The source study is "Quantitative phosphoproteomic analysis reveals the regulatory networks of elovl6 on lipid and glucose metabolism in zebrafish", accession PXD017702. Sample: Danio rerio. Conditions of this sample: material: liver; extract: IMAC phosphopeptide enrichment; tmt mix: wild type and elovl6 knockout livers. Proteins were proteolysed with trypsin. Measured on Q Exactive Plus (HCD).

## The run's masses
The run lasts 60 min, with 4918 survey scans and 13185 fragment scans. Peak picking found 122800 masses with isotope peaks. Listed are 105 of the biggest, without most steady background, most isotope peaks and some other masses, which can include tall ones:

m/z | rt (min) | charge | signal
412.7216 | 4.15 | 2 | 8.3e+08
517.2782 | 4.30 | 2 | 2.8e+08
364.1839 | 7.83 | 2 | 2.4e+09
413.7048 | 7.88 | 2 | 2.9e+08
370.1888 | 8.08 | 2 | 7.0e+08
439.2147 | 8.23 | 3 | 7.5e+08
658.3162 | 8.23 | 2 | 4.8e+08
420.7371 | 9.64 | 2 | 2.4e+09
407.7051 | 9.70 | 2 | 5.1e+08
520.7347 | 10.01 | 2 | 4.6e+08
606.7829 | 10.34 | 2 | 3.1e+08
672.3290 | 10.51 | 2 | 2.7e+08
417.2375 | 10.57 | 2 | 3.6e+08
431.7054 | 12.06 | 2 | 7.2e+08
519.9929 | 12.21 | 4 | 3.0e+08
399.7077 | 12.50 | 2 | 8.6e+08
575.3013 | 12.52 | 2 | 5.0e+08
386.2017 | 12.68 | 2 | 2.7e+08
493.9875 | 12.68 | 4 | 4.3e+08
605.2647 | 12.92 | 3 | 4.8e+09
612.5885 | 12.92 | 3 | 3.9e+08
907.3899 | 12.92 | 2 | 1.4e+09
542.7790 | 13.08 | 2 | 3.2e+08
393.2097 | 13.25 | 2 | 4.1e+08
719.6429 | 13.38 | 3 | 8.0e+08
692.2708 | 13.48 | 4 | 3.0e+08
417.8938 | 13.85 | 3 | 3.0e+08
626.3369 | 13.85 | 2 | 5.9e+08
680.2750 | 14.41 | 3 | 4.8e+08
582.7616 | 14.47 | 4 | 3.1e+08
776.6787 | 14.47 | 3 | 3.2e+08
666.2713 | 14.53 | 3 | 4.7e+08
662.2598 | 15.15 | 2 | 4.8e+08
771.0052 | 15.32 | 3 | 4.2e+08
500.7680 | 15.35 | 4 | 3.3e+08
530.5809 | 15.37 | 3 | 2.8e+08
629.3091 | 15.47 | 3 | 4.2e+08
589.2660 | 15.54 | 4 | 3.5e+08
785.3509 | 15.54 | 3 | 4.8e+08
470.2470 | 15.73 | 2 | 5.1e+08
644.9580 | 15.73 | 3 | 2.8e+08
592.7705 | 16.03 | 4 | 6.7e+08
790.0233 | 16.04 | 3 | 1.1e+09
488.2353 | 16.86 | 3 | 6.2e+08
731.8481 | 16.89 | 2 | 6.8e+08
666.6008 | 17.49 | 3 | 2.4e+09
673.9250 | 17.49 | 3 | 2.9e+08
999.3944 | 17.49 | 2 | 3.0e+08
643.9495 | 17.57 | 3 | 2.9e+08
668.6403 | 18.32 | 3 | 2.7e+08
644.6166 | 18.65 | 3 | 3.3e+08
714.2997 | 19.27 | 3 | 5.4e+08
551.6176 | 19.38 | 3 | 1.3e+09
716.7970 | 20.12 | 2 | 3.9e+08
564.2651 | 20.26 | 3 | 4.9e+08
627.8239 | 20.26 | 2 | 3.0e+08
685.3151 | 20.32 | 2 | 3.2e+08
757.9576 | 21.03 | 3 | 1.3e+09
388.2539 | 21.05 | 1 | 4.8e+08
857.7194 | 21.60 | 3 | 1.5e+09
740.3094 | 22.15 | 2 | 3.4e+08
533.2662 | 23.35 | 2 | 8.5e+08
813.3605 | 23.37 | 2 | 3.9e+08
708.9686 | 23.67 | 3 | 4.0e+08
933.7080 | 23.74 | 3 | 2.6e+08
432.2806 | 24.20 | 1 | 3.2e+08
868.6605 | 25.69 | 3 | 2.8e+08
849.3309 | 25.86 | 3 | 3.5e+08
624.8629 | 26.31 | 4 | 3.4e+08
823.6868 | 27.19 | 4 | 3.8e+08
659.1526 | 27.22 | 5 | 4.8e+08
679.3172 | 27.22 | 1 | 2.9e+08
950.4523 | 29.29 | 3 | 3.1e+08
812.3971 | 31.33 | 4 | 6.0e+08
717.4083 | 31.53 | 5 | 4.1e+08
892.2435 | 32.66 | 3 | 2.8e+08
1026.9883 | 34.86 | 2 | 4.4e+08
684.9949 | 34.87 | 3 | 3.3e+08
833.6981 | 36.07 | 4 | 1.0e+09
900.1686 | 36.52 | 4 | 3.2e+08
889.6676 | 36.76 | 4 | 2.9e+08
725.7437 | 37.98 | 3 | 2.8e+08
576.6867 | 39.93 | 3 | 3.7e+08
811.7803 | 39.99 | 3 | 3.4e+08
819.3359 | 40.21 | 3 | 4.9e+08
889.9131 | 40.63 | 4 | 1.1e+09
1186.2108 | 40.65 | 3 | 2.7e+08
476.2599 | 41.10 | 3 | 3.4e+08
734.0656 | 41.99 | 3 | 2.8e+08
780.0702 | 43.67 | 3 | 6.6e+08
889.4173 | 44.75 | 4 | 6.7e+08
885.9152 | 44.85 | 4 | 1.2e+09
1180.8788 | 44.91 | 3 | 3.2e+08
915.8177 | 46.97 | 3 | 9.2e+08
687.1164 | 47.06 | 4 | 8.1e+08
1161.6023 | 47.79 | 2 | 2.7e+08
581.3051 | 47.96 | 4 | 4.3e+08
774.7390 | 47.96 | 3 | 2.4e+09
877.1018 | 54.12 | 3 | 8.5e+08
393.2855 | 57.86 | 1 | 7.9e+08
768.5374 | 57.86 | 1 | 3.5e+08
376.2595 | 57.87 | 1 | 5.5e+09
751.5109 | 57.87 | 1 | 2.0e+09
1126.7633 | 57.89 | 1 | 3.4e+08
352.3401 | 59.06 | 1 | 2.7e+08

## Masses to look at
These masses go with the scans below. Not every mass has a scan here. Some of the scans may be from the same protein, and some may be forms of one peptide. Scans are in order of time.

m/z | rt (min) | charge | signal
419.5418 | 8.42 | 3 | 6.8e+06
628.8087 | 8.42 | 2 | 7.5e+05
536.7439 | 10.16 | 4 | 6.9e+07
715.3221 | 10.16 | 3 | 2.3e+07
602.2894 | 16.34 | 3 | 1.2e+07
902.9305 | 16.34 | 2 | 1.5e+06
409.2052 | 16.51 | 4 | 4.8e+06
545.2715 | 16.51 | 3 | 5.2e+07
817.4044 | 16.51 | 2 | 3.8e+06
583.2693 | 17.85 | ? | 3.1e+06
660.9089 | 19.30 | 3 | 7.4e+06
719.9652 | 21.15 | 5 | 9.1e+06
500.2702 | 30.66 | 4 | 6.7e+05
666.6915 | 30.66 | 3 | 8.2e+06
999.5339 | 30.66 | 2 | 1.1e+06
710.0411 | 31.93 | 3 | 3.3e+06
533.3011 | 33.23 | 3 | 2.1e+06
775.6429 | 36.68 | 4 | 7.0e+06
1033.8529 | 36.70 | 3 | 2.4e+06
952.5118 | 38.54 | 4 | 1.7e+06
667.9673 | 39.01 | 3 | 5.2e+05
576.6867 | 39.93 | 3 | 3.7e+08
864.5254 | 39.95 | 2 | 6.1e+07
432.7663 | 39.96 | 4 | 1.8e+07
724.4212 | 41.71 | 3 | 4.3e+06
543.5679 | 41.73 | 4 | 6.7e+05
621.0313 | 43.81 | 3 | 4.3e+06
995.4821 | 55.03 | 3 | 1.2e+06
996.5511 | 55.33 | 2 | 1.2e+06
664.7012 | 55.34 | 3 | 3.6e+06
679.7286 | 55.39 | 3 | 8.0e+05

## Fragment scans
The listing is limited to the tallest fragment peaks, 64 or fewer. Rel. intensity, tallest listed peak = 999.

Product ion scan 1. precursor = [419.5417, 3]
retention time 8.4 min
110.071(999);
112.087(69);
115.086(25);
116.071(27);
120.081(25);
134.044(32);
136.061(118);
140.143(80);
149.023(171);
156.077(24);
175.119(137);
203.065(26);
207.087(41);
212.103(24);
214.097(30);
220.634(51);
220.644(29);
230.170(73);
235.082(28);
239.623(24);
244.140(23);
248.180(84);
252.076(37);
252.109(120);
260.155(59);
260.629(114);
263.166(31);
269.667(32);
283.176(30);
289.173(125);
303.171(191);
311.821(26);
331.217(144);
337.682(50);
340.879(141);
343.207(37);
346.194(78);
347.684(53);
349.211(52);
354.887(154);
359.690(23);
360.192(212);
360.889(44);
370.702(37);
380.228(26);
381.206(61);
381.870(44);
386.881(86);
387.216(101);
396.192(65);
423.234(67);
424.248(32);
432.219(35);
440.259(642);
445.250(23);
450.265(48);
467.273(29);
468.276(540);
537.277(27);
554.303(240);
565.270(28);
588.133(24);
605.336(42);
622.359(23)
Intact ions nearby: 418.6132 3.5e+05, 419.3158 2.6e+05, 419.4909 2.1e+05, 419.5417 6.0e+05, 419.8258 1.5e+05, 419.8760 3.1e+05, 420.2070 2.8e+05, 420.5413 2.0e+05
Matched peaks:
110.071  H immonium
112.087  R-NH3 immonium
175.119  y1
212.103  internal NP
220.634  y4-H3PO4 2+
230.170  tag ion
244.140  y2-H3PO4
252.109  internal HN
303.171  b3 2+
331.217  b1
343.207  y3-H3PO4
360.192  b4 2+
386.881  p-H3PO4 3+
387.216  p-H3PO4 3+ isotope
440.259  y4-H3PO4
450.265  b2-H2O
468.276  b2
554.303  y5-H3PO4
605.336  b3
First choice: [TMT6plex]-THHNPVS[Phospho]R
Certainty: 0.99
Close rivals: nothing close
Protein: Uncharacterized protein wipf3 isoform X1 (wipf3, A0AB32TA14)

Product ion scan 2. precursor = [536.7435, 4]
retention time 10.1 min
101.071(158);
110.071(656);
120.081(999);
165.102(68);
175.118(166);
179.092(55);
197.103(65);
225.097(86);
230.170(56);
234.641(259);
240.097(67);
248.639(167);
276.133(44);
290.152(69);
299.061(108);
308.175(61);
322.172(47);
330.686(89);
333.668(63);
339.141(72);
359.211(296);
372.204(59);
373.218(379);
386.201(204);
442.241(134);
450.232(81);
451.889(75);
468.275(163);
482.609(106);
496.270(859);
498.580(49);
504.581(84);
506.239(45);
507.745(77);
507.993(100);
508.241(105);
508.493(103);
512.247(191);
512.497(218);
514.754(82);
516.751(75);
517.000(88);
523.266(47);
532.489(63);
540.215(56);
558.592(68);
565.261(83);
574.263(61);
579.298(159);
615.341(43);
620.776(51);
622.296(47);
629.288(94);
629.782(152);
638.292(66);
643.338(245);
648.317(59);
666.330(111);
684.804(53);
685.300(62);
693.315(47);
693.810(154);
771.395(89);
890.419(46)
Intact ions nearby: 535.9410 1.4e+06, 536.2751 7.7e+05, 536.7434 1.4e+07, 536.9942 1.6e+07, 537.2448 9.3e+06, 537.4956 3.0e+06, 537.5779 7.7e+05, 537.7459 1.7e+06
Matched peaks:
101.071  Q immonium
110.071  H immonium
120.081  F immonium
175.118  y1
197.103  internal SH-CO
225.097  internal SH
230.170  tag ion
248.639  b2 2+
276.133  internal FQ
290.152  y5-H3PO4 2+
322.172  b3 2+
333.668  y6-H3PO4 2+
339.141  y5 2+
359.211  b1
373.218  y3
386.201  b4 2+
442.241  y4-H3PO4
450.232  b5 2+
468.275  a2
496.270  b2
506.239  b6-NH3 2+
512.247  p-H3PO4 4+
512.497  p-H3PO4 4+ isotope
514.754  b6 2+
532.489  p-NH3 4+
540.215  y4
574.263  y10-H3PO4 2+
579.298  y5-H3PO4
615.341  a3
622.296  b8 2+
638.292  y11-H3PO4 2+
643.338  b3
666.330  y6-H3PO4
771.395  b4
890.419  y8-H3PO4
First choice: [TMT6plex]-EHFQQEQSHSHS[Phospho]PTR
Certainty: 0.99
Close rivals: nothing close
Protein: Cytoskeleton-associated protein 5 isoform X1 (ckap5, A0AC58IV72)

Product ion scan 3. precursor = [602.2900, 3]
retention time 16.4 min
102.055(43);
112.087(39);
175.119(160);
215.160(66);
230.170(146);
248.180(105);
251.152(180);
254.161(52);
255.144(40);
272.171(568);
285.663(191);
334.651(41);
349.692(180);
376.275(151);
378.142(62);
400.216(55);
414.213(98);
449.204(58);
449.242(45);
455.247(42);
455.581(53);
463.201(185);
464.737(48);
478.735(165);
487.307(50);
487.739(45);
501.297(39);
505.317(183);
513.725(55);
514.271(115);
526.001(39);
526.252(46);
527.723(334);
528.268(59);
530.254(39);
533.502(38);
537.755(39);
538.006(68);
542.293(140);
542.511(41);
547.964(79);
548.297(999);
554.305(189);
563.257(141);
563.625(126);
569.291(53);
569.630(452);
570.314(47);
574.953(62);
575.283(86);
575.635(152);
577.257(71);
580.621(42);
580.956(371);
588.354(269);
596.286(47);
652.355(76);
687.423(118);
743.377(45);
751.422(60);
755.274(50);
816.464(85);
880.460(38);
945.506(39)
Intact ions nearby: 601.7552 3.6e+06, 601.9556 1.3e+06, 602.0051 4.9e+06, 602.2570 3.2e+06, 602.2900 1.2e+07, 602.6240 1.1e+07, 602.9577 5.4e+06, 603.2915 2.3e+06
Matched peaks:
102.055  E immonium
112.087  R-NH3 immonium
230.170  tag ion
251.152  b2 2+
285.663  b3-H3PO4 2+
334.651  b3 2+
349.692  b4-H3PO4 2+
376.275  y1
414.213  b5-H3PO4 2+
463.201  b5 2+
478.735  b6-H3PO4 2+
487.307  y2-H2O
501.297  b2
505.317  y2
527.723  b6 2+
528.268  b7-H3PO4 2+
569.291  y7 2+
569.630  p-H3PO4 3+
570.314  b3-H3PO4
577.257  b7 2+
580.956  p-CH4SO 3+
588.354  y3-CH4SO
596.286  p-H2O 3+
652.355  y3
687.423  y4-CH4SO
751.422  y4
816.464  y5-CH4SO
880.460  y5
945.506  y6-CH4SO
First choice: [TMT6plex]-RDS[Phospho]QEEVM[Oxidation]EK[TMT6plex]
Certainty: 0.99
Close rivals: nothing close
Protein: BCL2 interacting protein 3 like b (bnip3lb, Q58EQ7)

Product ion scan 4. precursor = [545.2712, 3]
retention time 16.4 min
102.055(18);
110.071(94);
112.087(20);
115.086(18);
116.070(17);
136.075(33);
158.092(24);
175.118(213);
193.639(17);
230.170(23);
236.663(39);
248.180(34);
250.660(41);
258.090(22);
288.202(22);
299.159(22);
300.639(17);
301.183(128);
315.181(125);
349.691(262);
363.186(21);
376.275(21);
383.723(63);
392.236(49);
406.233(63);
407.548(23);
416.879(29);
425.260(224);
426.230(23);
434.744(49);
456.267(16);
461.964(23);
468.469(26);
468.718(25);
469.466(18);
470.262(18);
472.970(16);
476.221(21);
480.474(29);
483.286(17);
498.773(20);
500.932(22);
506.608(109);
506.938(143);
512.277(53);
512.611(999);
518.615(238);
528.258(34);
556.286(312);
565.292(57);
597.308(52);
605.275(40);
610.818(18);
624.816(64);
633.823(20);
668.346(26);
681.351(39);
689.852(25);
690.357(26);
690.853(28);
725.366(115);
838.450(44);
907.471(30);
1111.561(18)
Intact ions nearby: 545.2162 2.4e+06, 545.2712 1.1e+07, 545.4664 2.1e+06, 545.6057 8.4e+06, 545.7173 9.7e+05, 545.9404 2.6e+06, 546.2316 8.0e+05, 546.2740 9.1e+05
Matched peaks:
102.055  E immonium
110.071  H immonium
112.087  R-NH3 immonium
158.092  y1-NH3
175.118  y1
193.639  b1 2+
230.170  tag ion
250.660  b2 2+
288.202  y2
299.159  y5 2+
315.181  b3 2+
349.691  b4-H3PO4 2+
363.186  y7 2+
406.233  b5-H3PO4 2+
425.260  y3
434.744  b6-H3PO4 2+
470.262  b7-H3PO4 2+
483.286  b2-NH3
498.773  b8-H3PO4 2+
512.611  p-H3PO4 3+
556.286  b9-H3PO4 2+
597.308  y5
605.275  b9 2+
624.816  b10-H3PO4 2+
668.346  y6
725.366  y7
838.450  y8
907.471  y9-H3PO4
1111.561  b9-H3PO4
First choice: [TMT6plex]-RNES[Phospho]LGAGDHLR
Certainty: 0.99
Close rivals: nothing close
Protein: SH3 and PX domain-containing protein 2A (sh3pxd2a, Q1LYG0)

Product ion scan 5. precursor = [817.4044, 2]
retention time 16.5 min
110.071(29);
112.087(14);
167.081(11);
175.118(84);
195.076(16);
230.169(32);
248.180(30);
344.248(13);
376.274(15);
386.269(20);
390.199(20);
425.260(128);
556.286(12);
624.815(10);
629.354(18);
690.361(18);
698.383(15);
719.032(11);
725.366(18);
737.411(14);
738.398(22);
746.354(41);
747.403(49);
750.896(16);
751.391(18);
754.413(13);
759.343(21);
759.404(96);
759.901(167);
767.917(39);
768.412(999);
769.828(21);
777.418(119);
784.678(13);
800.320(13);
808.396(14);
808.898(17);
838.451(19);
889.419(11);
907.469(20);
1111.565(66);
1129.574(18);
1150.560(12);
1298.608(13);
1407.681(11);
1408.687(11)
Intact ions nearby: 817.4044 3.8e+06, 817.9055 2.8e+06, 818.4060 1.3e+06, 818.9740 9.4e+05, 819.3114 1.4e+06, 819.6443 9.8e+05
The same neutral mass as scan 4, in a different charge state and at about the same time. Recurring here: that scan's y1, y3, y7 and y8.
Matched peaks:
110.071  H immonium
112.087  R-NH3 immonium
175.118  y1
230.169  tag ion
386.269  b1
425.260  y3
556.286  b9-H3PO4 2+
624.815  b10-H3PO4 2+
629.354  b3
725.366  y7
768.412  p-H3PO4 2+
808.396  p-H2O 2+
808.898  p-H2O 2+ isotope
838.451  y8
907.469  y9-H3PO4
1111.565  b9-H3PO4
1150.560  y11-H3PO4
First choice: [TMT6plex]-RNES[Phospho]LGAGDHLR
Certainty: 0.99
Close rivals: nothing close
Protein: SH3 and PX domain-containing protein 2A (sh3pxd2a, Q1LYG0)

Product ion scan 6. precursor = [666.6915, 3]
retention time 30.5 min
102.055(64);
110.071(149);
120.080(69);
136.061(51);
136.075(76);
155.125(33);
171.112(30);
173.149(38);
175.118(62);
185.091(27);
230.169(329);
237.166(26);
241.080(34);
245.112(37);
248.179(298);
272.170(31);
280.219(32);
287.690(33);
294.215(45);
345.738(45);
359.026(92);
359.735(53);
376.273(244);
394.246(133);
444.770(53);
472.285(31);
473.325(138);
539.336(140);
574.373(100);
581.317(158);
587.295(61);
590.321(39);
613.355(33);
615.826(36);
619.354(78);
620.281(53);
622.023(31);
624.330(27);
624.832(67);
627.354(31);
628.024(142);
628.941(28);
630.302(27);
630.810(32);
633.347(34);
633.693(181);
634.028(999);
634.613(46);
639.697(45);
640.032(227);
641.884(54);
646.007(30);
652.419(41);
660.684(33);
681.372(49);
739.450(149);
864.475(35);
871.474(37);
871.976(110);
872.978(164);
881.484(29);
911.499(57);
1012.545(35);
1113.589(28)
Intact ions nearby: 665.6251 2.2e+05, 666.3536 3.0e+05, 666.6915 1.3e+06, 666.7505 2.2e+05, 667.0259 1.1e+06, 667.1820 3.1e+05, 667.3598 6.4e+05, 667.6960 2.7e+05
Matched peaks:
136.075  Y immonium
230.169  tag ion
294.215  b1 2+
359.735  b2 2+
376.273  y1
394.246  b3-H3PO4 2+
444.770  b4-H3PO4 2+
539.336  y2
581.317  b7-H3PO4 2+
624.832  b8-H3PO4 2+
630.302  b7 2+
634.028  p-H3PO4 3+
652.419  y3
660.684  p-H2O 3+
681.372  b9-H3PO4 2+
739.450  y4
911.499  y6
1012.545  y7
1113.589  y8
First choice: [TMT6plex]-K[TMT6plex]MS[Phospho]TTGDSLYK[TMT6plex]
Certainty: 0.98
Close rivals: nothing close
Protein: DnaJ (Hsp40) homolog, subfamily C, member 5 gamma a (dnajc5ga, Q7ZW85)

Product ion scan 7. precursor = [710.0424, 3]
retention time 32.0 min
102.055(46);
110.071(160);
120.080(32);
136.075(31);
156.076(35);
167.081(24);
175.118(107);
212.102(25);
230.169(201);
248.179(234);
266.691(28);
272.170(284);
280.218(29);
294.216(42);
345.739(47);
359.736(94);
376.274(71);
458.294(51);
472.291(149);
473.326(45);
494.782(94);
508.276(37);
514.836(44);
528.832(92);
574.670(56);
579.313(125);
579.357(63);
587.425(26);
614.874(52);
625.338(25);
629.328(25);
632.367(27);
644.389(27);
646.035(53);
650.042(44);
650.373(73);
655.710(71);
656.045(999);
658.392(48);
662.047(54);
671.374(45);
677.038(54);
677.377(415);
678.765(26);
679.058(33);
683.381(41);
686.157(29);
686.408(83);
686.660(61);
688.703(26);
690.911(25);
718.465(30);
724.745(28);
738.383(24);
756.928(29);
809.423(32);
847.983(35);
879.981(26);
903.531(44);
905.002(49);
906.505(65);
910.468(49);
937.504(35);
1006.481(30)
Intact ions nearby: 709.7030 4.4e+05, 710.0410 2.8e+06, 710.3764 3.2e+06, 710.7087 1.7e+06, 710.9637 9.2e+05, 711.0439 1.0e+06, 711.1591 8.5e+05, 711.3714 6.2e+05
Matched peaks:
175.118  y1
230.169  tag ion
272.170  y2
294.216  b1 2+
359.736  b2 2+
472.291  b4 2+
528.832  b5 2+
579.357  b6 2+
587.425  b1
614.874  b7 2+
658.392  b8 2+
677.377  p-H3PO4 3+
688.703  p-CH4SO 3+
718.465  b2
879.981  b12-H3PO4 2+
First choice: [TMT6plex]-K[TMT6plex]MPQLTASM[Oxidation]NIS[Phospho]PR
Certainty: 0.99
Close rivals: nothing close
Protein: TAF6-like RNA polymerase II p300/CBP-associated factor-associated factor 65 kDa subunit 6L isoform X1 (taf6l, A0AC58FYZ5)

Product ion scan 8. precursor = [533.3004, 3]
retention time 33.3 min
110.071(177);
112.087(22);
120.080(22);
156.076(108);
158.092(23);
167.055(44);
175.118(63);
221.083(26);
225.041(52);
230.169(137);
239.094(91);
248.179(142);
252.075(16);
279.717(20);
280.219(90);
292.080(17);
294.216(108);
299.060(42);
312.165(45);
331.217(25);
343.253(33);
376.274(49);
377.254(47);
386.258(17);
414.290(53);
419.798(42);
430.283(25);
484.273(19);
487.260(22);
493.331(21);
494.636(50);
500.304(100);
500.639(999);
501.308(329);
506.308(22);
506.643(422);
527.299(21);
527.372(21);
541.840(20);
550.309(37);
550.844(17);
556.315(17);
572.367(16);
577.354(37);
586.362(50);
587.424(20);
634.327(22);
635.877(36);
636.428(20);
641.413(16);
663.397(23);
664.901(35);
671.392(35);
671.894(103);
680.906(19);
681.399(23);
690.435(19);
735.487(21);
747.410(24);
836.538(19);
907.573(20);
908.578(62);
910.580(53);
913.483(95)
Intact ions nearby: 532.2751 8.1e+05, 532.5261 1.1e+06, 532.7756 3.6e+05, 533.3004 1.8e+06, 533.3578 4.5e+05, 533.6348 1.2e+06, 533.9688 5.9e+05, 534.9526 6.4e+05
Matched peaks:
112.087  R-NH3 immonium
120.080  F immonium
158.092  y1-NH3
175.118  y1
230.169  tag ion
294.216  b1 2+
312.165  y3-NH3
377.254  b3-H3PO4 2+
487.260  y5
500.639  p-H3PO4 3+
527.299  p-H2O 3+
550.844  b6-H3PO4 2+
556.315  b5 2+
586.362  b7-H3PO4 2+
587.424  b1
634.327  y6
663.397  b9-H3PO4 2+
747.410  y7
913.483  y9-H3PO4
First choice: [TMT6plex]-K[TMT6plex]PS[Phospho]LFSAPGR
Certainty: 0.99
Close rivals: nothing close
Protein: Inositol 1,4,5-trisphosphate receptor (itpr3, A0A8M6Z266)

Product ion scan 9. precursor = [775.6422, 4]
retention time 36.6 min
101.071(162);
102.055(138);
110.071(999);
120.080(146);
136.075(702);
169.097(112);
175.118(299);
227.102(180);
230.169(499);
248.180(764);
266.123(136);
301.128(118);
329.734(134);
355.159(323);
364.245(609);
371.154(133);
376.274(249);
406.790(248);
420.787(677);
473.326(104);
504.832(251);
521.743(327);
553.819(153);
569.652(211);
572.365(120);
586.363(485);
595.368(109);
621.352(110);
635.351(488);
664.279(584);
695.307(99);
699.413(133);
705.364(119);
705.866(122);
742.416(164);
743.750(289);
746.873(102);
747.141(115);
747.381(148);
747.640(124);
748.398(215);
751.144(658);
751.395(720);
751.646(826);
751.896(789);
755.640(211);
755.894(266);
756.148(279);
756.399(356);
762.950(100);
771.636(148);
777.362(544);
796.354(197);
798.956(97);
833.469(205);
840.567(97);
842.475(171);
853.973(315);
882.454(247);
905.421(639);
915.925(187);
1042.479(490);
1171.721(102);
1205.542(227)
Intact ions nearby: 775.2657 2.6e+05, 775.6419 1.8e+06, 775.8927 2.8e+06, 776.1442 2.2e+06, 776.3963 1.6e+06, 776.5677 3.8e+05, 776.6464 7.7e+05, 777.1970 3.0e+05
Matched peaks:
101.071  Q immonium
102.055  E immonium
110.071  H immonium
136.075  Y immonium
169.097  internal PA
175.118  y1
227.102  internal PE
230.169  tag ion
266.123  internal HQ
301.128  internal YH
329.734  b2 2+
355.159  internal PEQ
364.245  b3-H3PO4 2+
420.787  b4-H3PO4 2+
504.832  b6-H3PO4 2+
521.743  y8 2+
553.819  b6 2+
586.363  b7-H3PO4 2+
635.351  b7 2+
664.279  y5
699.413  b9-H3PO4 2+
748.398  b9 2+
751.144  p-H3PO4 4+
751.395  p-H3PO4 4+ isotope
751.646  p-H3PO4 4+ 2nd isotope
751.896  p-H3PO4 4+ 3rd isotope
777.362  y6
798.956  b11-H3PO4 2+
840.567  b4-H3PO4
842.475  b12-H3PO4 2+
882.454  b12-H2O 2+
905.421  y7
915.925  y15 2+
1042.479  y8
1171.721  b7-H3PO4
1205.542  y9
First choice: [TMT6plex]-AK[TMT6plex]S[Phospho]LPAYPEQASLYHQISQNC[Carbamidomethyl]R
Certainty: 0.99
Close rivals: nothing close
Protein: Protein phosphatase 1 regulatory subunit 3G (si:ch211-152c8.5, A0A8M2B9X2)

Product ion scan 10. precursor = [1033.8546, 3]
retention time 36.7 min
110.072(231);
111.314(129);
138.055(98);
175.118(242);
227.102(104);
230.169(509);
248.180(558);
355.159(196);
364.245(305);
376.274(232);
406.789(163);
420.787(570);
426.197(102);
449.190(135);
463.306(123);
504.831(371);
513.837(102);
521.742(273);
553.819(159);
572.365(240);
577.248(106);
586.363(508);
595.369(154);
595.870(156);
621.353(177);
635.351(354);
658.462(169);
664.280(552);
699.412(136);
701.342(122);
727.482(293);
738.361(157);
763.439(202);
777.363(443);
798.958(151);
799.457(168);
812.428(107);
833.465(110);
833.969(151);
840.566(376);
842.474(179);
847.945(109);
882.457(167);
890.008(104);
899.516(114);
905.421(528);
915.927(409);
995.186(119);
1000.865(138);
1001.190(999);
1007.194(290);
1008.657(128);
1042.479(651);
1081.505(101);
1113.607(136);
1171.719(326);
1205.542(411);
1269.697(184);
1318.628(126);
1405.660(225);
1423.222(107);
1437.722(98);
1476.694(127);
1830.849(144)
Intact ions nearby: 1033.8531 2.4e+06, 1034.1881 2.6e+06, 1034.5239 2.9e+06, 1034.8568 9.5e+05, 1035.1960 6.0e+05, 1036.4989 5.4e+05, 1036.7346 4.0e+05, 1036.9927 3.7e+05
The same neutral mass as scan 9, in a different charge state and at about the same time. Shared peaks include scan 9's y1, y5, y6, y7, y8, y8 2+, y9 and y15 2+.
Matched peaks:
110.072  H immonium
175.118  y1
227.102  internal PE
230.169  tag ion
355.159  internal PEQ
364.245  b3-H3PO4 2+
420.787  b4-H3PO4 2+
426.197  internal PEQA
449.190  y3
504.831  b6-H3PO4 2+
521.742  y8 2+
553.819  b6 2+
577.248  y4
586.363  b7-H3PO4 2+
635.351  b7 2+
658.462  b2
664.280  y5
699.412  b9-H3PO4 2+
727.482  b3-H3PO4
763.439  b10-H3PO4 2+
777.363  y6
798.958  b11-H3PO4 2+
799.457  b11-H3PO4 2+ isotope
812.428  b10 2+
840.566  b4-H3PO4
842.474  b12-H3PO4 2+
847.945  b11 2+
882.457  b12-H2O 2+
905.421  y7
915.927  y15 2+
1001.190  p-H3PO4 3+
1008.657  b6-H3PO4
1042.479  y8
1081.505  y18 2+
1171.719  b7-H3PO4
1205.542  y9
1269.697  b7
1318.628  y10
1405.660  y11
1476.694  y12
1830.849  y15
First choice: [TMT6plex]-AK[TMT6plex]S[Phospho]LPAYPEQASLYHQISQNC[Carbamidomethyl]R
Certainty: 0.99
Close rivals: nothing close
Protein: Protein phosphatase 1 regulatory subunit 3G (si:ch211-152c8.5, A0A8M2B9X2)

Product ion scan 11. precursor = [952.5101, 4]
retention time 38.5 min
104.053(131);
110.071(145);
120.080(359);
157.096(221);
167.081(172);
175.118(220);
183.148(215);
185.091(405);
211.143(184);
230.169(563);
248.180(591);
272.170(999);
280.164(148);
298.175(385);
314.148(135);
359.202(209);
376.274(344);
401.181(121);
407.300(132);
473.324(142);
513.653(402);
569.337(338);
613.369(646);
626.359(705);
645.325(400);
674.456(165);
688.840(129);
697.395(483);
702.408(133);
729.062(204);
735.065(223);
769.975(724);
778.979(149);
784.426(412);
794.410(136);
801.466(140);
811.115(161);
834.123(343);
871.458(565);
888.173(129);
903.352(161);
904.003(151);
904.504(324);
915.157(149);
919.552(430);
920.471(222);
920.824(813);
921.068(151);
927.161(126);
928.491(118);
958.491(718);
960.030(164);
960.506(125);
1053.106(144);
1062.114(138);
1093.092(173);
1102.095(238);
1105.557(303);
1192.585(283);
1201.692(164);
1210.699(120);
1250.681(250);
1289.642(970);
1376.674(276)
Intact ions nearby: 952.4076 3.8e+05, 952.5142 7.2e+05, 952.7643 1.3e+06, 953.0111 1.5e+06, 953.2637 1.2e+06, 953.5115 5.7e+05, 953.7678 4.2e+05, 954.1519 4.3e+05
Matched peaks:
120.080  F immonium
157.096  internal SP-CO
167.081  internal SP-H2O
175.118  y1
183.148  internal PL-CO
185.091  internal SP
211.143  internal PL
230.169  tag ion
272.170  y2
280.164  internal SPL-H2O
298.175  internal SPL
359.202  y3
569.337  y5
626.359  y6
645.325  y13 2+
674.456  b2
688.840  y14 2+
697.395  y7
769.975  b8-H3PO4 2+
784.426  y8
811.115  b16 3+
871.458  y9
919.552  b11-H3PO4 2+
958.491  y10
960.030  b11-NH3 2+
1062.114  b14-H3PO4 2+
1102.095  b14-H2O 2+
1105.557  y11
1192.585  y12
1210.699  b17-H3PO4 2+
1250.681  b17-H2O 2+
1289.642  y13
1376.674  y14
First choice: [TMT6plex]-SK[TMT6plex]PET[Phospho]PK[TMT6plex]TPTTPTSPLSPSFSSSAGPLSPR
Certainty: 0.50
Close rivals: [TMT6plex]-SK[TMT6plex]PETPK[TMT6plex]T[Phospho]PTTPTSPLSPSFSSSAGPLSPR (0.20); [TMT6plex]-SK[TMT6plex]PETPK[TMT6plex]TPTT[Phospho]PTSPLSPSFSSSAGPLSPR (0.15); [TMT6plex]-SK[TMT6plex]PETPK[TMT6plex]TPTTPTS[Phospho]PLSPSFSSSAGPLSPR (0.05)
Positional isomers that this scan does not fully resolve.
Protein: Transcription elongation factor A protein 3 isoform X1 (tcea3, A0A8M2B4P3)

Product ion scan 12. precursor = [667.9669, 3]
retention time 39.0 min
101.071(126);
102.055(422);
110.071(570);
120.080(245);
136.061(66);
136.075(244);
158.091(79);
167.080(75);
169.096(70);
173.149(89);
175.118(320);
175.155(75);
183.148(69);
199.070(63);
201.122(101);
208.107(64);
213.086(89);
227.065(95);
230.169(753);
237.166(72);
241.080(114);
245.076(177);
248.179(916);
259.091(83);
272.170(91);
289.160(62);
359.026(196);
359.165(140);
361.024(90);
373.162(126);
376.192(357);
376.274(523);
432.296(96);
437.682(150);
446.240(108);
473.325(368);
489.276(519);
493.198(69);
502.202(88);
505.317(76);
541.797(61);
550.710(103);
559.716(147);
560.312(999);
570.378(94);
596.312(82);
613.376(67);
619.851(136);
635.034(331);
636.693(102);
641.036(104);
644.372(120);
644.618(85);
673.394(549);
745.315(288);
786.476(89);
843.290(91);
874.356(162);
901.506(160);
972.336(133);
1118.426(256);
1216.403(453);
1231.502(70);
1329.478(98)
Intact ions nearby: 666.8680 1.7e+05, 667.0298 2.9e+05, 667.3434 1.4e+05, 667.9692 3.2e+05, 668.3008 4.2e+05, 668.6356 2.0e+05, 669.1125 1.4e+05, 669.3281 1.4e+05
Matched peaks:
102.055  E immonium
158.091  y1-NH3
175.118  y1
230.169  tag ion
289.160  y2
359.165  y3-NH3
376.192  y3
446.240  b2
489.276  y4
560.312  y5
673.394  y6
745.315  b5-H3PO4
786.476  y7
843.290  b5
874.356  b6-H3PO4
901.506  y8
972.336  b6
1118.426  b8-H3PO4
1216.403  b8
1231.502  b9-H3PO4
1329.478  b9
First choice: [TMT6plex]-SEDS[Phospho]DEEDLLAISNR
Certainty: 0.85
Close rivals: [TMT6plex]-S[Phospho]EDSDEEDLLAISNR (0.10)
Positional isomers that this scan does not fully resolve.
Protein: StAR-related lipid transfer protein 13 isoform X1 (stard13a, A0AC58GN08)

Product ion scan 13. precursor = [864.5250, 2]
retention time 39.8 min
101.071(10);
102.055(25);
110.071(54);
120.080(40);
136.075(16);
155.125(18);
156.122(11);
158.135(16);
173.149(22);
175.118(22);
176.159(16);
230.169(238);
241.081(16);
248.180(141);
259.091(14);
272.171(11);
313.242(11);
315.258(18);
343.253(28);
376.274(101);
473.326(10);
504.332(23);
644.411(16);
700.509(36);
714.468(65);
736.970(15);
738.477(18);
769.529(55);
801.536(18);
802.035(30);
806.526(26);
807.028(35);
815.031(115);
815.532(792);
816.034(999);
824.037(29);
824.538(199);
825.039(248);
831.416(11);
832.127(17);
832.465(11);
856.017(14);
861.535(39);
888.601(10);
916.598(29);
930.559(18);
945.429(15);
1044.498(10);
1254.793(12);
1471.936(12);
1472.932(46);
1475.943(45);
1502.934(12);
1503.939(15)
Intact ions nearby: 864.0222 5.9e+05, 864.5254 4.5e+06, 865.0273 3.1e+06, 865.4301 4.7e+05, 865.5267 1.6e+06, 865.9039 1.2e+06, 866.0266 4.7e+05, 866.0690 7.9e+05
Matched peaks:
101.071  Q immonium
120.080  F immonium
230.169  tag ion
315.258  a1
343.253  b1
376.274  y1
504.332  y2
644.411  y7-H3PO4 2+
700.509  b2
714.468  y4
769.529  b3-H3PO4
815.532  p-H3PO4 2+
816.034  p-H3PO4 2+ isotope
861.535  y5
916.598  b4-H3PO4
930.559  y6-H3PO4
1254.793  b7-H3PO4
First choice: [TMT6plex]-LK[TMT6plex]S[Phospho]FPLQK[TMT6plex]
Certainty: 0.99
Close rivals: nothing close
Protein: Protein phosphatase 1 regulatory subunit 3G (si:ch211-152c8.5, A0A8M2B9X2)

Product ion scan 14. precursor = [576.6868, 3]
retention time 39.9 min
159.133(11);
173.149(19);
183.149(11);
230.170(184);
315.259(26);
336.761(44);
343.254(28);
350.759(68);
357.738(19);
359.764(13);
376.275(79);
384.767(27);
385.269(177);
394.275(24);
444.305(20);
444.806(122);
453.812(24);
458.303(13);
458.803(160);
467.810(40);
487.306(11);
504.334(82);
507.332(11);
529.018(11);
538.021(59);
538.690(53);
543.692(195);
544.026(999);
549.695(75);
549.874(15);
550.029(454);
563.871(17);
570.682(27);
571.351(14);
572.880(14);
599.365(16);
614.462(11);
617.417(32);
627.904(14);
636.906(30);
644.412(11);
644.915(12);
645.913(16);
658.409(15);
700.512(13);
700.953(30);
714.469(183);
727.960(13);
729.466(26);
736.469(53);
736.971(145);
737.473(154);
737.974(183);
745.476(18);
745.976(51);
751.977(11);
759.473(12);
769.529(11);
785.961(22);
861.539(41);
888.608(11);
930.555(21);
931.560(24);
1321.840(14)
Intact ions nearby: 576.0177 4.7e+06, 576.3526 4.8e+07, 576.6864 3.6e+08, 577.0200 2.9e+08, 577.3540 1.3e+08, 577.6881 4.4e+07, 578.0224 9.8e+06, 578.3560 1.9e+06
Same neutral mass as scan 13, in a different charge state and at about the same time. The peaks in common include scan 13's b1, b2, y1, y2, y4 and y5.
Matched peaks:
230.170  tag ion
315.259  a1
343.254  b1
350.759  b2 2+
357.738  y4 2+
376.275  y1
385.269  b3-H3PO4 2+
458.803  b4-H3PO4 2+
487.306  y2-NH3
504.334  y2
507.332  b5-H3PO4 2+
544.026  p-H3PO4 3+
563.871  b6-H3PO4 2+
570.682  p-H2O 3+
617.417  y3
627.904  b7-H3PO4 2+
644.412  y7-H3PO4 2+
644.915  y7-H3PO4 2+ isotope
700.512  b2
714.469  y4
769.529  b3-H3PO4
861.539  y5
930.555  y6-H3PO4
931.560  y6-H3PO4 isotope
First choice: [TMT6plex]-LK[TMT6plex]S[Phospho]FPLQK[TMT6plex]
Certainty: 0.99
Close rivals: nothing close
Protein: Protein phosphatase 1 regulatory subunit 3G (si:ch211-152c8.5, A0A8M2B9X2)

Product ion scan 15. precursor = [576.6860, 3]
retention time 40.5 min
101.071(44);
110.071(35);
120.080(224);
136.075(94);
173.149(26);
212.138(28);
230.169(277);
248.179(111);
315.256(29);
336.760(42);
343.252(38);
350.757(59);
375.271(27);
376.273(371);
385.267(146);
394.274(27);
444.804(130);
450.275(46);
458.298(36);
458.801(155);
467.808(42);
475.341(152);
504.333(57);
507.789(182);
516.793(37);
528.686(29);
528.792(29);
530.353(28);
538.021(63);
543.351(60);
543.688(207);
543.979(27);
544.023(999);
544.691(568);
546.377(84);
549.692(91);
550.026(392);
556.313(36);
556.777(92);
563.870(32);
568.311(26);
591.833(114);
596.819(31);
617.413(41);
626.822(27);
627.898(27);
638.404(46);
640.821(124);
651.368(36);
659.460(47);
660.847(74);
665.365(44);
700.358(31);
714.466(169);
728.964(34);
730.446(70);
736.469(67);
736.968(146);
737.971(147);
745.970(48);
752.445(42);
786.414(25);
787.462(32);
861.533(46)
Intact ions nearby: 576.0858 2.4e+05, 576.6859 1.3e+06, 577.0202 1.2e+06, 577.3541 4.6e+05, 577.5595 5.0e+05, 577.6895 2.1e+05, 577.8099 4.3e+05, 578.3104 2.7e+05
Same neutral mass as scan 13, in a different charge state. The peaks in common include that scan's b1, y1, y2, y4 and y5.
Matched peaks:
101.071  Q immonium
120.080  F immonium
230.169  tag ion
315.256  a1
343.252  b1
350.757  b2 2+
376.273  y1
385.267  b3-H3PO4 2+
458.801  b4-H3PO4 2+
504.333  y2
507.789  b4 2+
544.023  p-H3PO4 3+
556.313  b5 2+
563.870  b6-H3PO4 2+
617.413  y3
627.898  b7-H3PO4 2+
714.466  y4
861.533  y5
First choice: [TMT6plex]-LK[TMT6plex]S[Phospho]FPLQK[TMT6plex]
Certainty: 0.99
Close rivals: nothing close
Protein: Protein phosphatase 1 regulatory subunit 3G (si:ch211-152c8.5, A0A8M2B9X2)

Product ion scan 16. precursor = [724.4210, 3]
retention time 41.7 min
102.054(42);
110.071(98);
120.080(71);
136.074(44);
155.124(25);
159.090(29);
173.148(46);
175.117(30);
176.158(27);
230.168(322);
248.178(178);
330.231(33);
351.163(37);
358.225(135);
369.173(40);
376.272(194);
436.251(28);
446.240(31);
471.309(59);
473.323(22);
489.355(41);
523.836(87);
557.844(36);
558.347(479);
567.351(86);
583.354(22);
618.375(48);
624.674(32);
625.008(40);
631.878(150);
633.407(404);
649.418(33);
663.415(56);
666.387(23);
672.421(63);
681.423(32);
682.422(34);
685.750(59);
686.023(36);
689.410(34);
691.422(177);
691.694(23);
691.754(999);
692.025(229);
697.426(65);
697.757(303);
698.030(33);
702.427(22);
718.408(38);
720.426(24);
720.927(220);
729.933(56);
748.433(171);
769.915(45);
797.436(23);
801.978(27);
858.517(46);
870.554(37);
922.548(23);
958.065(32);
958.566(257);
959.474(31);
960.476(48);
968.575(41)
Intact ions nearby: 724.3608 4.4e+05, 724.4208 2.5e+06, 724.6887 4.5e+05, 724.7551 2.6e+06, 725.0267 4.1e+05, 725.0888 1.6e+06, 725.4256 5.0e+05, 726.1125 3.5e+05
Matched peaks:
120.080  F immonium
230.168  tag ion
330.231  a1
358.225  b1
376.272  y1
471.309  b2
489.355  y2
523.836  b5 2+
558.347  b6-H3PO4 2+
618.375  b3
633.407  y4
663.415  b8-H3PO4 2+
689.410  b4
691.754  p-H3PO4 3+
718.408  p-H2O 3+
720.927  b9-H3PO4 2+
748.433  y5
769.915  b9 2+
801.978  y11-H3PO4 2+
858.517  y12-H3PO4 2+
958.566  y7
First choice: [TMT6plex]-QLFAK[TMT6plex]S[Phospho]PLN[Deamidated]GSIK[TMT6plex]
Certainty: 0.90
Close rivals: nothing close
Protein: Cyclin-L1 (ccnl1, Q7ZVX0)

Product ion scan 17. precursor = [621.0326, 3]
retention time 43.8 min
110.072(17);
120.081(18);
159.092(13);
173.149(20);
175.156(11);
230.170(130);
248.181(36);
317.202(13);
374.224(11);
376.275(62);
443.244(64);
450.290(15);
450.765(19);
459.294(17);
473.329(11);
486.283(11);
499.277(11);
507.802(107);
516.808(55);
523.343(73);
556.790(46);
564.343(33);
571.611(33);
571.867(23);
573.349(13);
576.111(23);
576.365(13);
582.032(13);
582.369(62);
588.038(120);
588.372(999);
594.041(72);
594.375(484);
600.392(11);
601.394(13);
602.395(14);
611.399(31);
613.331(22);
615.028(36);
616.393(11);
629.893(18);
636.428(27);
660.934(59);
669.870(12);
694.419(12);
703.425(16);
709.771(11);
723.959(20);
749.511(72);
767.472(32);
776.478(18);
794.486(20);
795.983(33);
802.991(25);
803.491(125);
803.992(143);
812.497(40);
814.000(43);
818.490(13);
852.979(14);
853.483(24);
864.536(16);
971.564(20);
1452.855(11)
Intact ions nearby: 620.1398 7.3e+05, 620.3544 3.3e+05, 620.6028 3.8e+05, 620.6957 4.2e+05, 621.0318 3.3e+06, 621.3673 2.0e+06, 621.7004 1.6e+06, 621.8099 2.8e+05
Matched peaks:
120.081  F immonium
230.170  tag ion
317.202  b1
374.224  b2
376.275  y1
443.244  b3-H3PO4
450.290  b5-H3PO4 2+
499.277  b5 2+
507.802  b6-H3PO4 2+
523.343  y2
556.790  b6 2+
564.343  b7-H3PO4 2+
588.372  p-H3PO4 3+
602.395  y6-H2O 2+
611.399  y6 2+
613.331  b7 2+
615.028  p-H2O 3+
636.428  y3
660.934  y7 2+
669.870  b8 2+
694.419  b9-H3PO4 2+
723.959  y9-H3PO4 2+
749.511  y4
864.536  y5
First choice: [TMT6plex]-SGS[Phospho]VK[TMT6plex]DLIFK[TMT6plex]
Certainty: 0.99
Close rivals: nothing close
Protein: Uncharacterized protein isoform X1 (LOC101884022, A0AC58IBV5)

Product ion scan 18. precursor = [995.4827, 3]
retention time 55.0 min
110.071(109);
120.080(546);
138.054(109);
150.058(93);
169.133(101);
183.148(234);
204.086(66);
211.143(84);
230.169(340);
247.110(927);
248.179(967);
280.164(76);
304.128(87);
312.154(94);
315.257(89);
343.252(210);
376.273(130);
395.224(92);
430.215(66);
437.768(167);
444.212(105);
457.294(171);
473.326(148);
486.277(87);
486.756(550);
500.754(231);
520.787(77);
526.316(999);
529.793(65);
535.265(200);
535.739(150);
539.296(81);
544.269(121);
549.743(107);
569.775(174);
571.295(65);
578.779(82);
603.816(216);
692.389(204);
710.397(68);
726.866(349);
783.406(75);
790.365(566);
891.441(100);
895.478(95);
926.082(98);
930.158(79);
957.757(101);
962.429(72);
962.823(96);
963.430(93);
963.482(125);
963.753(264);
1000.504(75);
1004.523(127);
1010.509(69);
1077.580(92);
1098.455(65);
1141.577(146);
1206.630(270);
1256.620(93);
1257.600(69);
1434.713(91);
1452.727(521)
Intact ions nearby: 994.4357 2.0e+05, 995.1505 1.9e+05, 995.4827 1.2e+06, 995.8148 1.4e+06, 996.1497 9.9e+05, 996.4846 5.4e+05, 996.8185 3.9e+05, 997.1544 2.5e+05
Matched peaks:
230.169  tag ion
1206.630  b9
First choice: [TMT6plex]-M[Oxidation]QAMSLVVTDGDGEQNEMRNLQDR as its M+2 isotope
Certainty: 0.30
Close rivals: [TMT6plex]-MQAM[Oxidation]SLVVTDGDGEQNEMRNLQDR as its M+2 isotope (0.20); [TMT6plex]-AGSMSSDPDDSDNGGLDHHTRRAK[TMT6plex] (0.15); something else (0.35)
Protein: Inositol 1,4,5-trisphosphate receptor (itpr3, A0A8M6Z266), if the peptide is right

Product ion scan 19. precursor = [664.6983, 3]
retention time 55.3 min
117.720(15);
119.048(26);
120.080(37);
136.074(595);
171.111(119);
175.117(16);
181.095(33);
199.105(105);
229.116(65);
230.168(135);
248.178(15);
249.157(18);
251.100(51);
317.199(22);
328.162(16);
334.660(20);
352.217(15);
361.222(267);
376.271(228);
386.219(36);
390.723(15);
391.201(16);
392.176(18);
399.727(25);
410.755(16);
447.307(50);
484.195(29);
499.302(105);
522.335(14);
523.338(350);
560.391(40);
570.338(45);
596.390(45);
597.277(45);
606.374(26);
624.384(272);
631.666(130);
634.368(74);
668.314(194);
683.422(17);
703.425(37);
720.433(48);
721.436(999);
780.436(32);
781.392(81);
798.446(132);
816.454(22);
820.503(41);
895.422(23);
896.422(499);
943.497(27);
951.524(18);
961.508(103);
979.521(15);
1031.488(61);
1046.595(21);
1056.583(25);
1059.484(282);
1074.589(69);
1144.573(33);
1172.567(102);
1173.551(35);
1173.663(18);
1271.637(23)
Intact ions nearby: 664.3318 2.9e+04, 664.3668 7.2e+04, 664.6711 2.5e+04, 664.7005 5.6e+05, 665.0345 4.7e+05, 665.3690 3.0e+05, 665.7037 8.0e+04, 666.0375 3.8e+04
Matched peaks:
120.080  F immonium
136.074  Y immonium
171.111  internal PT-CO
181.095  internal PT-H2O
199.105  internal PT
229.116  internal LD
230.168  tag ion
317.199  b1
352.217  y4-H2O 2+
361.222  y4 2+
376.271  y1
386.219  b2-H3PO4
392.176  internal LDY
410.755  y5 2+
484.195  b2
499.302  b3-H3PO4
523.338  y2
570.338  b4-H3PO4
597.277  b3
606.374  y3-H2O
624.384  y3
668.314  b4
683.422  b5-H3PO4
703.425  y4-H2O
721.436  y4
781.392  b5
798.446  b6-H3PO4
820.503  y5
896.422  b6
961.508  b7-H3PO4
1031.488  a7
1059.484  b7
1074.589  b8-H3PO4
1144.573  a8
1172.567  b8
1173.663  b9-H3PO4
1271.637  b9
First choice: [TMT6plex]-SS[Phospho]LALDYLVPTFK[TMT6plex]
Certainty: 0.99
Close rivals: nothing close
Protein: Protein phosphatase 1 regulatory subunit 3G (si:ch211-152c8.5, A0A8M2B9X2)

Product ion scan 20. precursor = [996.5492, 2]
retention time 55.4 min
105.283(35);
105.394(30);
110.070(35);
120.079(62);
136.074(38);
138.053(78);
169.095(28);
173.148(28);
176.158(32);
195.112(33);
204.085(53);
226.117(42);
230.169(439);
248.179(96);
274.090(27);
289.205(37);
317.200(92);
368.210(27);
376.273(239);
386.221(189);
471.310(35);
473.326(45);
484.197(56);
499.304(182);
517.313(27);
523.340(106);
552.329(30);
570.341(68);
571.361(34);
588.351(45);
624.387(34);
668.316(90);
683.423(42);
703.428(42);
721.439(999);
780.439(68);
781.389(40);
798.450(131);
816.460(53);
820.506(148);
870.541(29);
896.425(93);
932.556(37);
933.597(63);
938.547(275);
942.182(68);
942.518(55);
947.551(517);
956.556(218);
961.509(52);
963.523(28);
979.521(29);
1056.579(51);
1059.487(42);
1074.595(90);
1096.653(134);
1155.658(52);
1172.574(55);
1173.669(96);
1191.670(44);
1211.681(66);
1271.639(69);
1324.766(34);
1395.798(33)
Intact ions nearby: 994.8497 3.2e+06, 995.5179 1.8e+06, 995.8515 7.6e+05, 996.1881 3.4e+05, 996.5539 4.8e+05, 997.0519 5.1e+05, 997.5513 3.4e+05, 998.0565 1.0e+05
The same neutral mass as scan 19, in a different charge state and at about the same time. The peaks in common include that scan's b7, b8, b9, y1, y2, y3, y4 and y5.
Matched peaks:
120.079  F immonium
136.074  Y immonium
230.169  tag ion
289.205  a1
317.200  b1
376.273  y1
386.221  b2-H3PO4
484.197  b2
499.304  b3-H3PO4
523.340  y2
570.341  b4-H3PO4
624.387  y3
668.316  b4
683.423  b5-H3PO4
703.428  y4-H2O
721.439  y4
798.450  b6-H3PO4
820.506  y5
896.425  b6
933.597  y6
947.551  p-H3PO4 2+
961.509  b7-H3PO4
1059.487  b7
1074.595  b8-H3PO4
1096.653  y7
1172.574  b8
1173.669  b9-H3PO4
1211.681  y8
1271.639  b9
1324.766  y9
1395.798  y10
First choice: [TMT6plex]-SS[Phospho]LALDYLVPTFK[TMT6plex]
Certainty: 0.99
Close rivals: nothing close
Protein: Protein phosphatase 1 regulatory subunit 3G (si:ch211-152c8.5, A0A8M2B9X2)

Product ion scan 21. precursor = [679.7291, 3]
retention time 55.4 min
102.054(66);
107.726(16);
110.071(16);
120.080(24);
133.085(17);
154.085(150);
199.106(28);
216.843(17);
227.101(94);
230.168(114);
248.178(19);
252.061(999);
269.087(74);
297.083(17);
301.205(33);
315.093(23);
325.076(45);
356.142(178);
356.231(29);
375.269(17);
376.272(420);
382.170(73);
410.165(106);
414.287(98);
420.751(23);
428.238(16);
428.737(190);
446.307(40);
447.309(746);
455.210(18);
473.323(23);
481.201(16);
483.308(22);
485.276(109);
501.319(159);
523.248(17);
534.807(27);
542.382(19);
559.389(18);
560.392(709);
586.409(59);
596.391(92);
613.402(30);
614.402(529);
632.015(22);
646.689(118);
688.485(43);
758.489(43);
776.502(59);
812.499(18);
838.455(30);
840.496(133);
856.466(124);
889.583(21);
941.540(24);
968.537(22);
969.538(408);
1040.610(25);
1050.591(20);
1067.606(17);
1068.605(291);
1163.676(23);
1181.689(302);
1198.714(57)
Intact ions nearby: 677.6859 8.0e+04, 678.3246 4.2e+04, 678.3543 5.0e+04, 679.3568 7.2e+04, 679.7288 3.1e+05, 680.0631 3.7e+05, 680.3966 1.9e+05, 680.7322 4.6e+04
Matched peaks: no ion series assigned
First choice: none found

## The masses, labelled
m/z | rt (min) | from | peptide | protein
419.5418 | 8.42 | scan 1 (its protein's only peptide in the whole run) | [TMT6plex]-THHNPVS[Phospho]R | wipf3 (rests on one peptide)
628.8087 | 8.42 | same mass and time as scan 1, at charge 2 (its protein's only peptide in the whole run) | [TMT6plex]-THHNPVS[Phospho]R | wipf3 (rests on one peptide)
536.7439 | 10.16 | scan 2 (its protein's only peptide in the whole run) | [TMT6plex]-EHFQQEQSHSHS[Phospho]PTR | ckap5 (rests on one peptide)
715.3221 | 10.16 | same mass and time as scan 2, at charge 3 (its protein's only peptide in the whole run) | [TMT6plex]-EHFQQEQSHSHS[Phospho]PTR | ckap5 (rests on one peptide)
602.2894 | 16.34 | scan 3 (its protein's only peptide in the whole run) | [TMT6plex]-RDS[Phospho]QEEVM[Oxidation]EK[TMT6plex] | bnip3lb (rests on one peptide)
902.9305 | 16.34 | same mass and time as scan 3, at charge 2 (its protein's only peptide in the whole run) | [TMT6plex]-RDS[Phospho]QEEVM[Oxidation]EK[TMT6plex] | bnip3lb (rests on one peptide)
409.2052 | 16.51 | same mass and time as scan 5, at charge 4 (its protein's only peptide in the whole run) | [TMT6plex]-RNES[Phospho]LGAGDHLR | sh3pxd2a (rests on one peptide)
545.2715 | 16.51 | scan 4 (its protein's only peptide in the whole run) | [TMT6plex]-RNES[Phospho]LGAGDHLR | sh3pxd2a (rests on one peptide)
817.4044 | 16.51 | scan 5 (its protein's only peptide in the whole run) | [TMT6plex]-RNES[Phospho]LGAGDHLR | sh3pxd2a (rests on one peptide)
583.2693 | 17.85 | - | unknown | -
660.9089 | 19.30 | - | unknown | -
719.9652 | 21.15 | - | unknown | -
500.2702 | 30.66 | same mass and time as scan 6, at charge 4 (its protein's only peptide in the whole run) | [TMT6plex]-K[TMT6plex]MS[Phospho]TTGDSLYK[TMT6plex] | dnajc5ga (rests on one peptide)
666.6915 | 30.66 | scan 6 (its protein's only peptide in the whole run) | [TMT6plex]-K[TMT6plex]MS[Phospho]TTGDSLYK[TMT6plex] | dnajc5ga (rests on one peptide)
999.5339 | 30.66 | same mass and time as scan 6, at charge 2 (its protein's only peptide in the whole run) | [TMT6plex]-K[TMT6plex]MS[Phospho]TTGDSLYK[TMT6plex] | dnajc5ga (rests on one peptide)
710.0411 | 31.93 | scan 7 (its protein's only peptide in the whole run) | [TMT6plex]-K[TMT6plex]MPQLTASM[Oxidation]NIS[Phospho]PR | taf6l (rests on one peptide)
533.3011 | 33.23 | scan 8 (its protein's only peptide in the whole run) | [TMT6plex]-K[TMT6plex]PS[Phospho]LFSAPGR | itpr3 (rests on one peptide)
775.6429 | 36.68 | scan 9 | [TMT6plex]-AK[TMT6plex]S[Phospho]LPAYPEQASLYHQISQNC[Carbamidomethyl]R | si:ch211-152c8.5
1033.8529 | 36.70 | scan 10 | [TMT6plex]-AK[TMT6plex]S[Phospho]LPAYPEQASLYHQISQNC[Carbamidomethyl]R | si:ch211-152c8.5
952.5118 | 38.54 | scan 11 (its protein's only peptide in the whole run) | [TMT6plex]-SK[TMT6plex]PET[Phospho]PK[TMT6plex]TPTTPTSPLSPSFSSSAGPLSPR (site uncertain) | tcea3 (rests on one peptide)
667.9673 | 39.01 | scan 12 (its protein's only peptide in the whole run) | [TMT6plex]-SEDS[Phospho]DEEDLLAISNR (site uncertain) | stard13a (rests on one peptide)
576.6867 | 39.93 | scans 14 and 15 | [TMT6plex]-LK[TMT6plex]S[Phospho]FPLQK[TMT6plex] | si:ch211-152c8.5
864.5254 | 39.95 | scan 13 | [TMT6plex]-LK[TMT6plex]S[Phospho]FPLQK[TMT6plex] | si:ch211-152c8.5
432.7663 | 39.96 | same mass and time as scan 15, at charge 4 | [TMT6plex]-LK[TMT6plex]S[Phospho]FPLQK[TMT6plex] | si:ch211-152c8.5
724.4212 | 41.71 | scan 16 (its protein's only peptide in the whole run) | [TMT6plex]-QLFAK[TMT6plex]S[Phospho]PLN[Deamidated]GSIK[TMT6plex] | ccnl1 (rests on one peptide)
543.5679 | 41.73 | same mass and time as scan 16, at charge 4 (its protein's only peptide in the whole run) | [TMT6plex]-QLFAK[TMT6plex]S[Phospho]PLN[Deamidated]GSIK[TMT6plex] | ccnl1 (rests on one peptide)
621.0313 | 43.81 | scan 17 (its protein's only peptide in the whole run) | [TMT6plex]-SGS[Phospho]VK[TMT6plex]DLIFK[TMT6plex] | Uncharacterized protein isoform X1 (A0AC58IBV5) (rests on one peptide)
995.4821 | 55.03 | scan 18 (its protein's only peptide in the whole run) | [TMT6plex]-M[Oxidation]QAMSLVVTDGDGEQNEMRNLQDR as its M+2 isotope (only a guess) | itpr3, if the peptide is right (rests on one peptide)
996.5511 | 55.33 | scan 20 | [TMT6plex]-SS[Phospho]LALDYLVPTFK[TMT6plex] | si:ch211-152c8.5
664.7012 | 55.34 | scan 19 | [TMT6plex]-SS[Phospho]LALDYLVPTFK[TMT6plex] | si:ch211-152c8.5
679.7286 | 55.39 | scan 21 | unknown | -

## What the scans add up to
- Scans 9, 10, 13, 14, 15, 19 and 20: 3 peptides of Protein phosphatase 1 regulatory subunit 3G (si:ch211-152c8.5, A0A8M2B9X2). These scans cover residues 71-92, 127-134 and 148-160 of its 285 residues.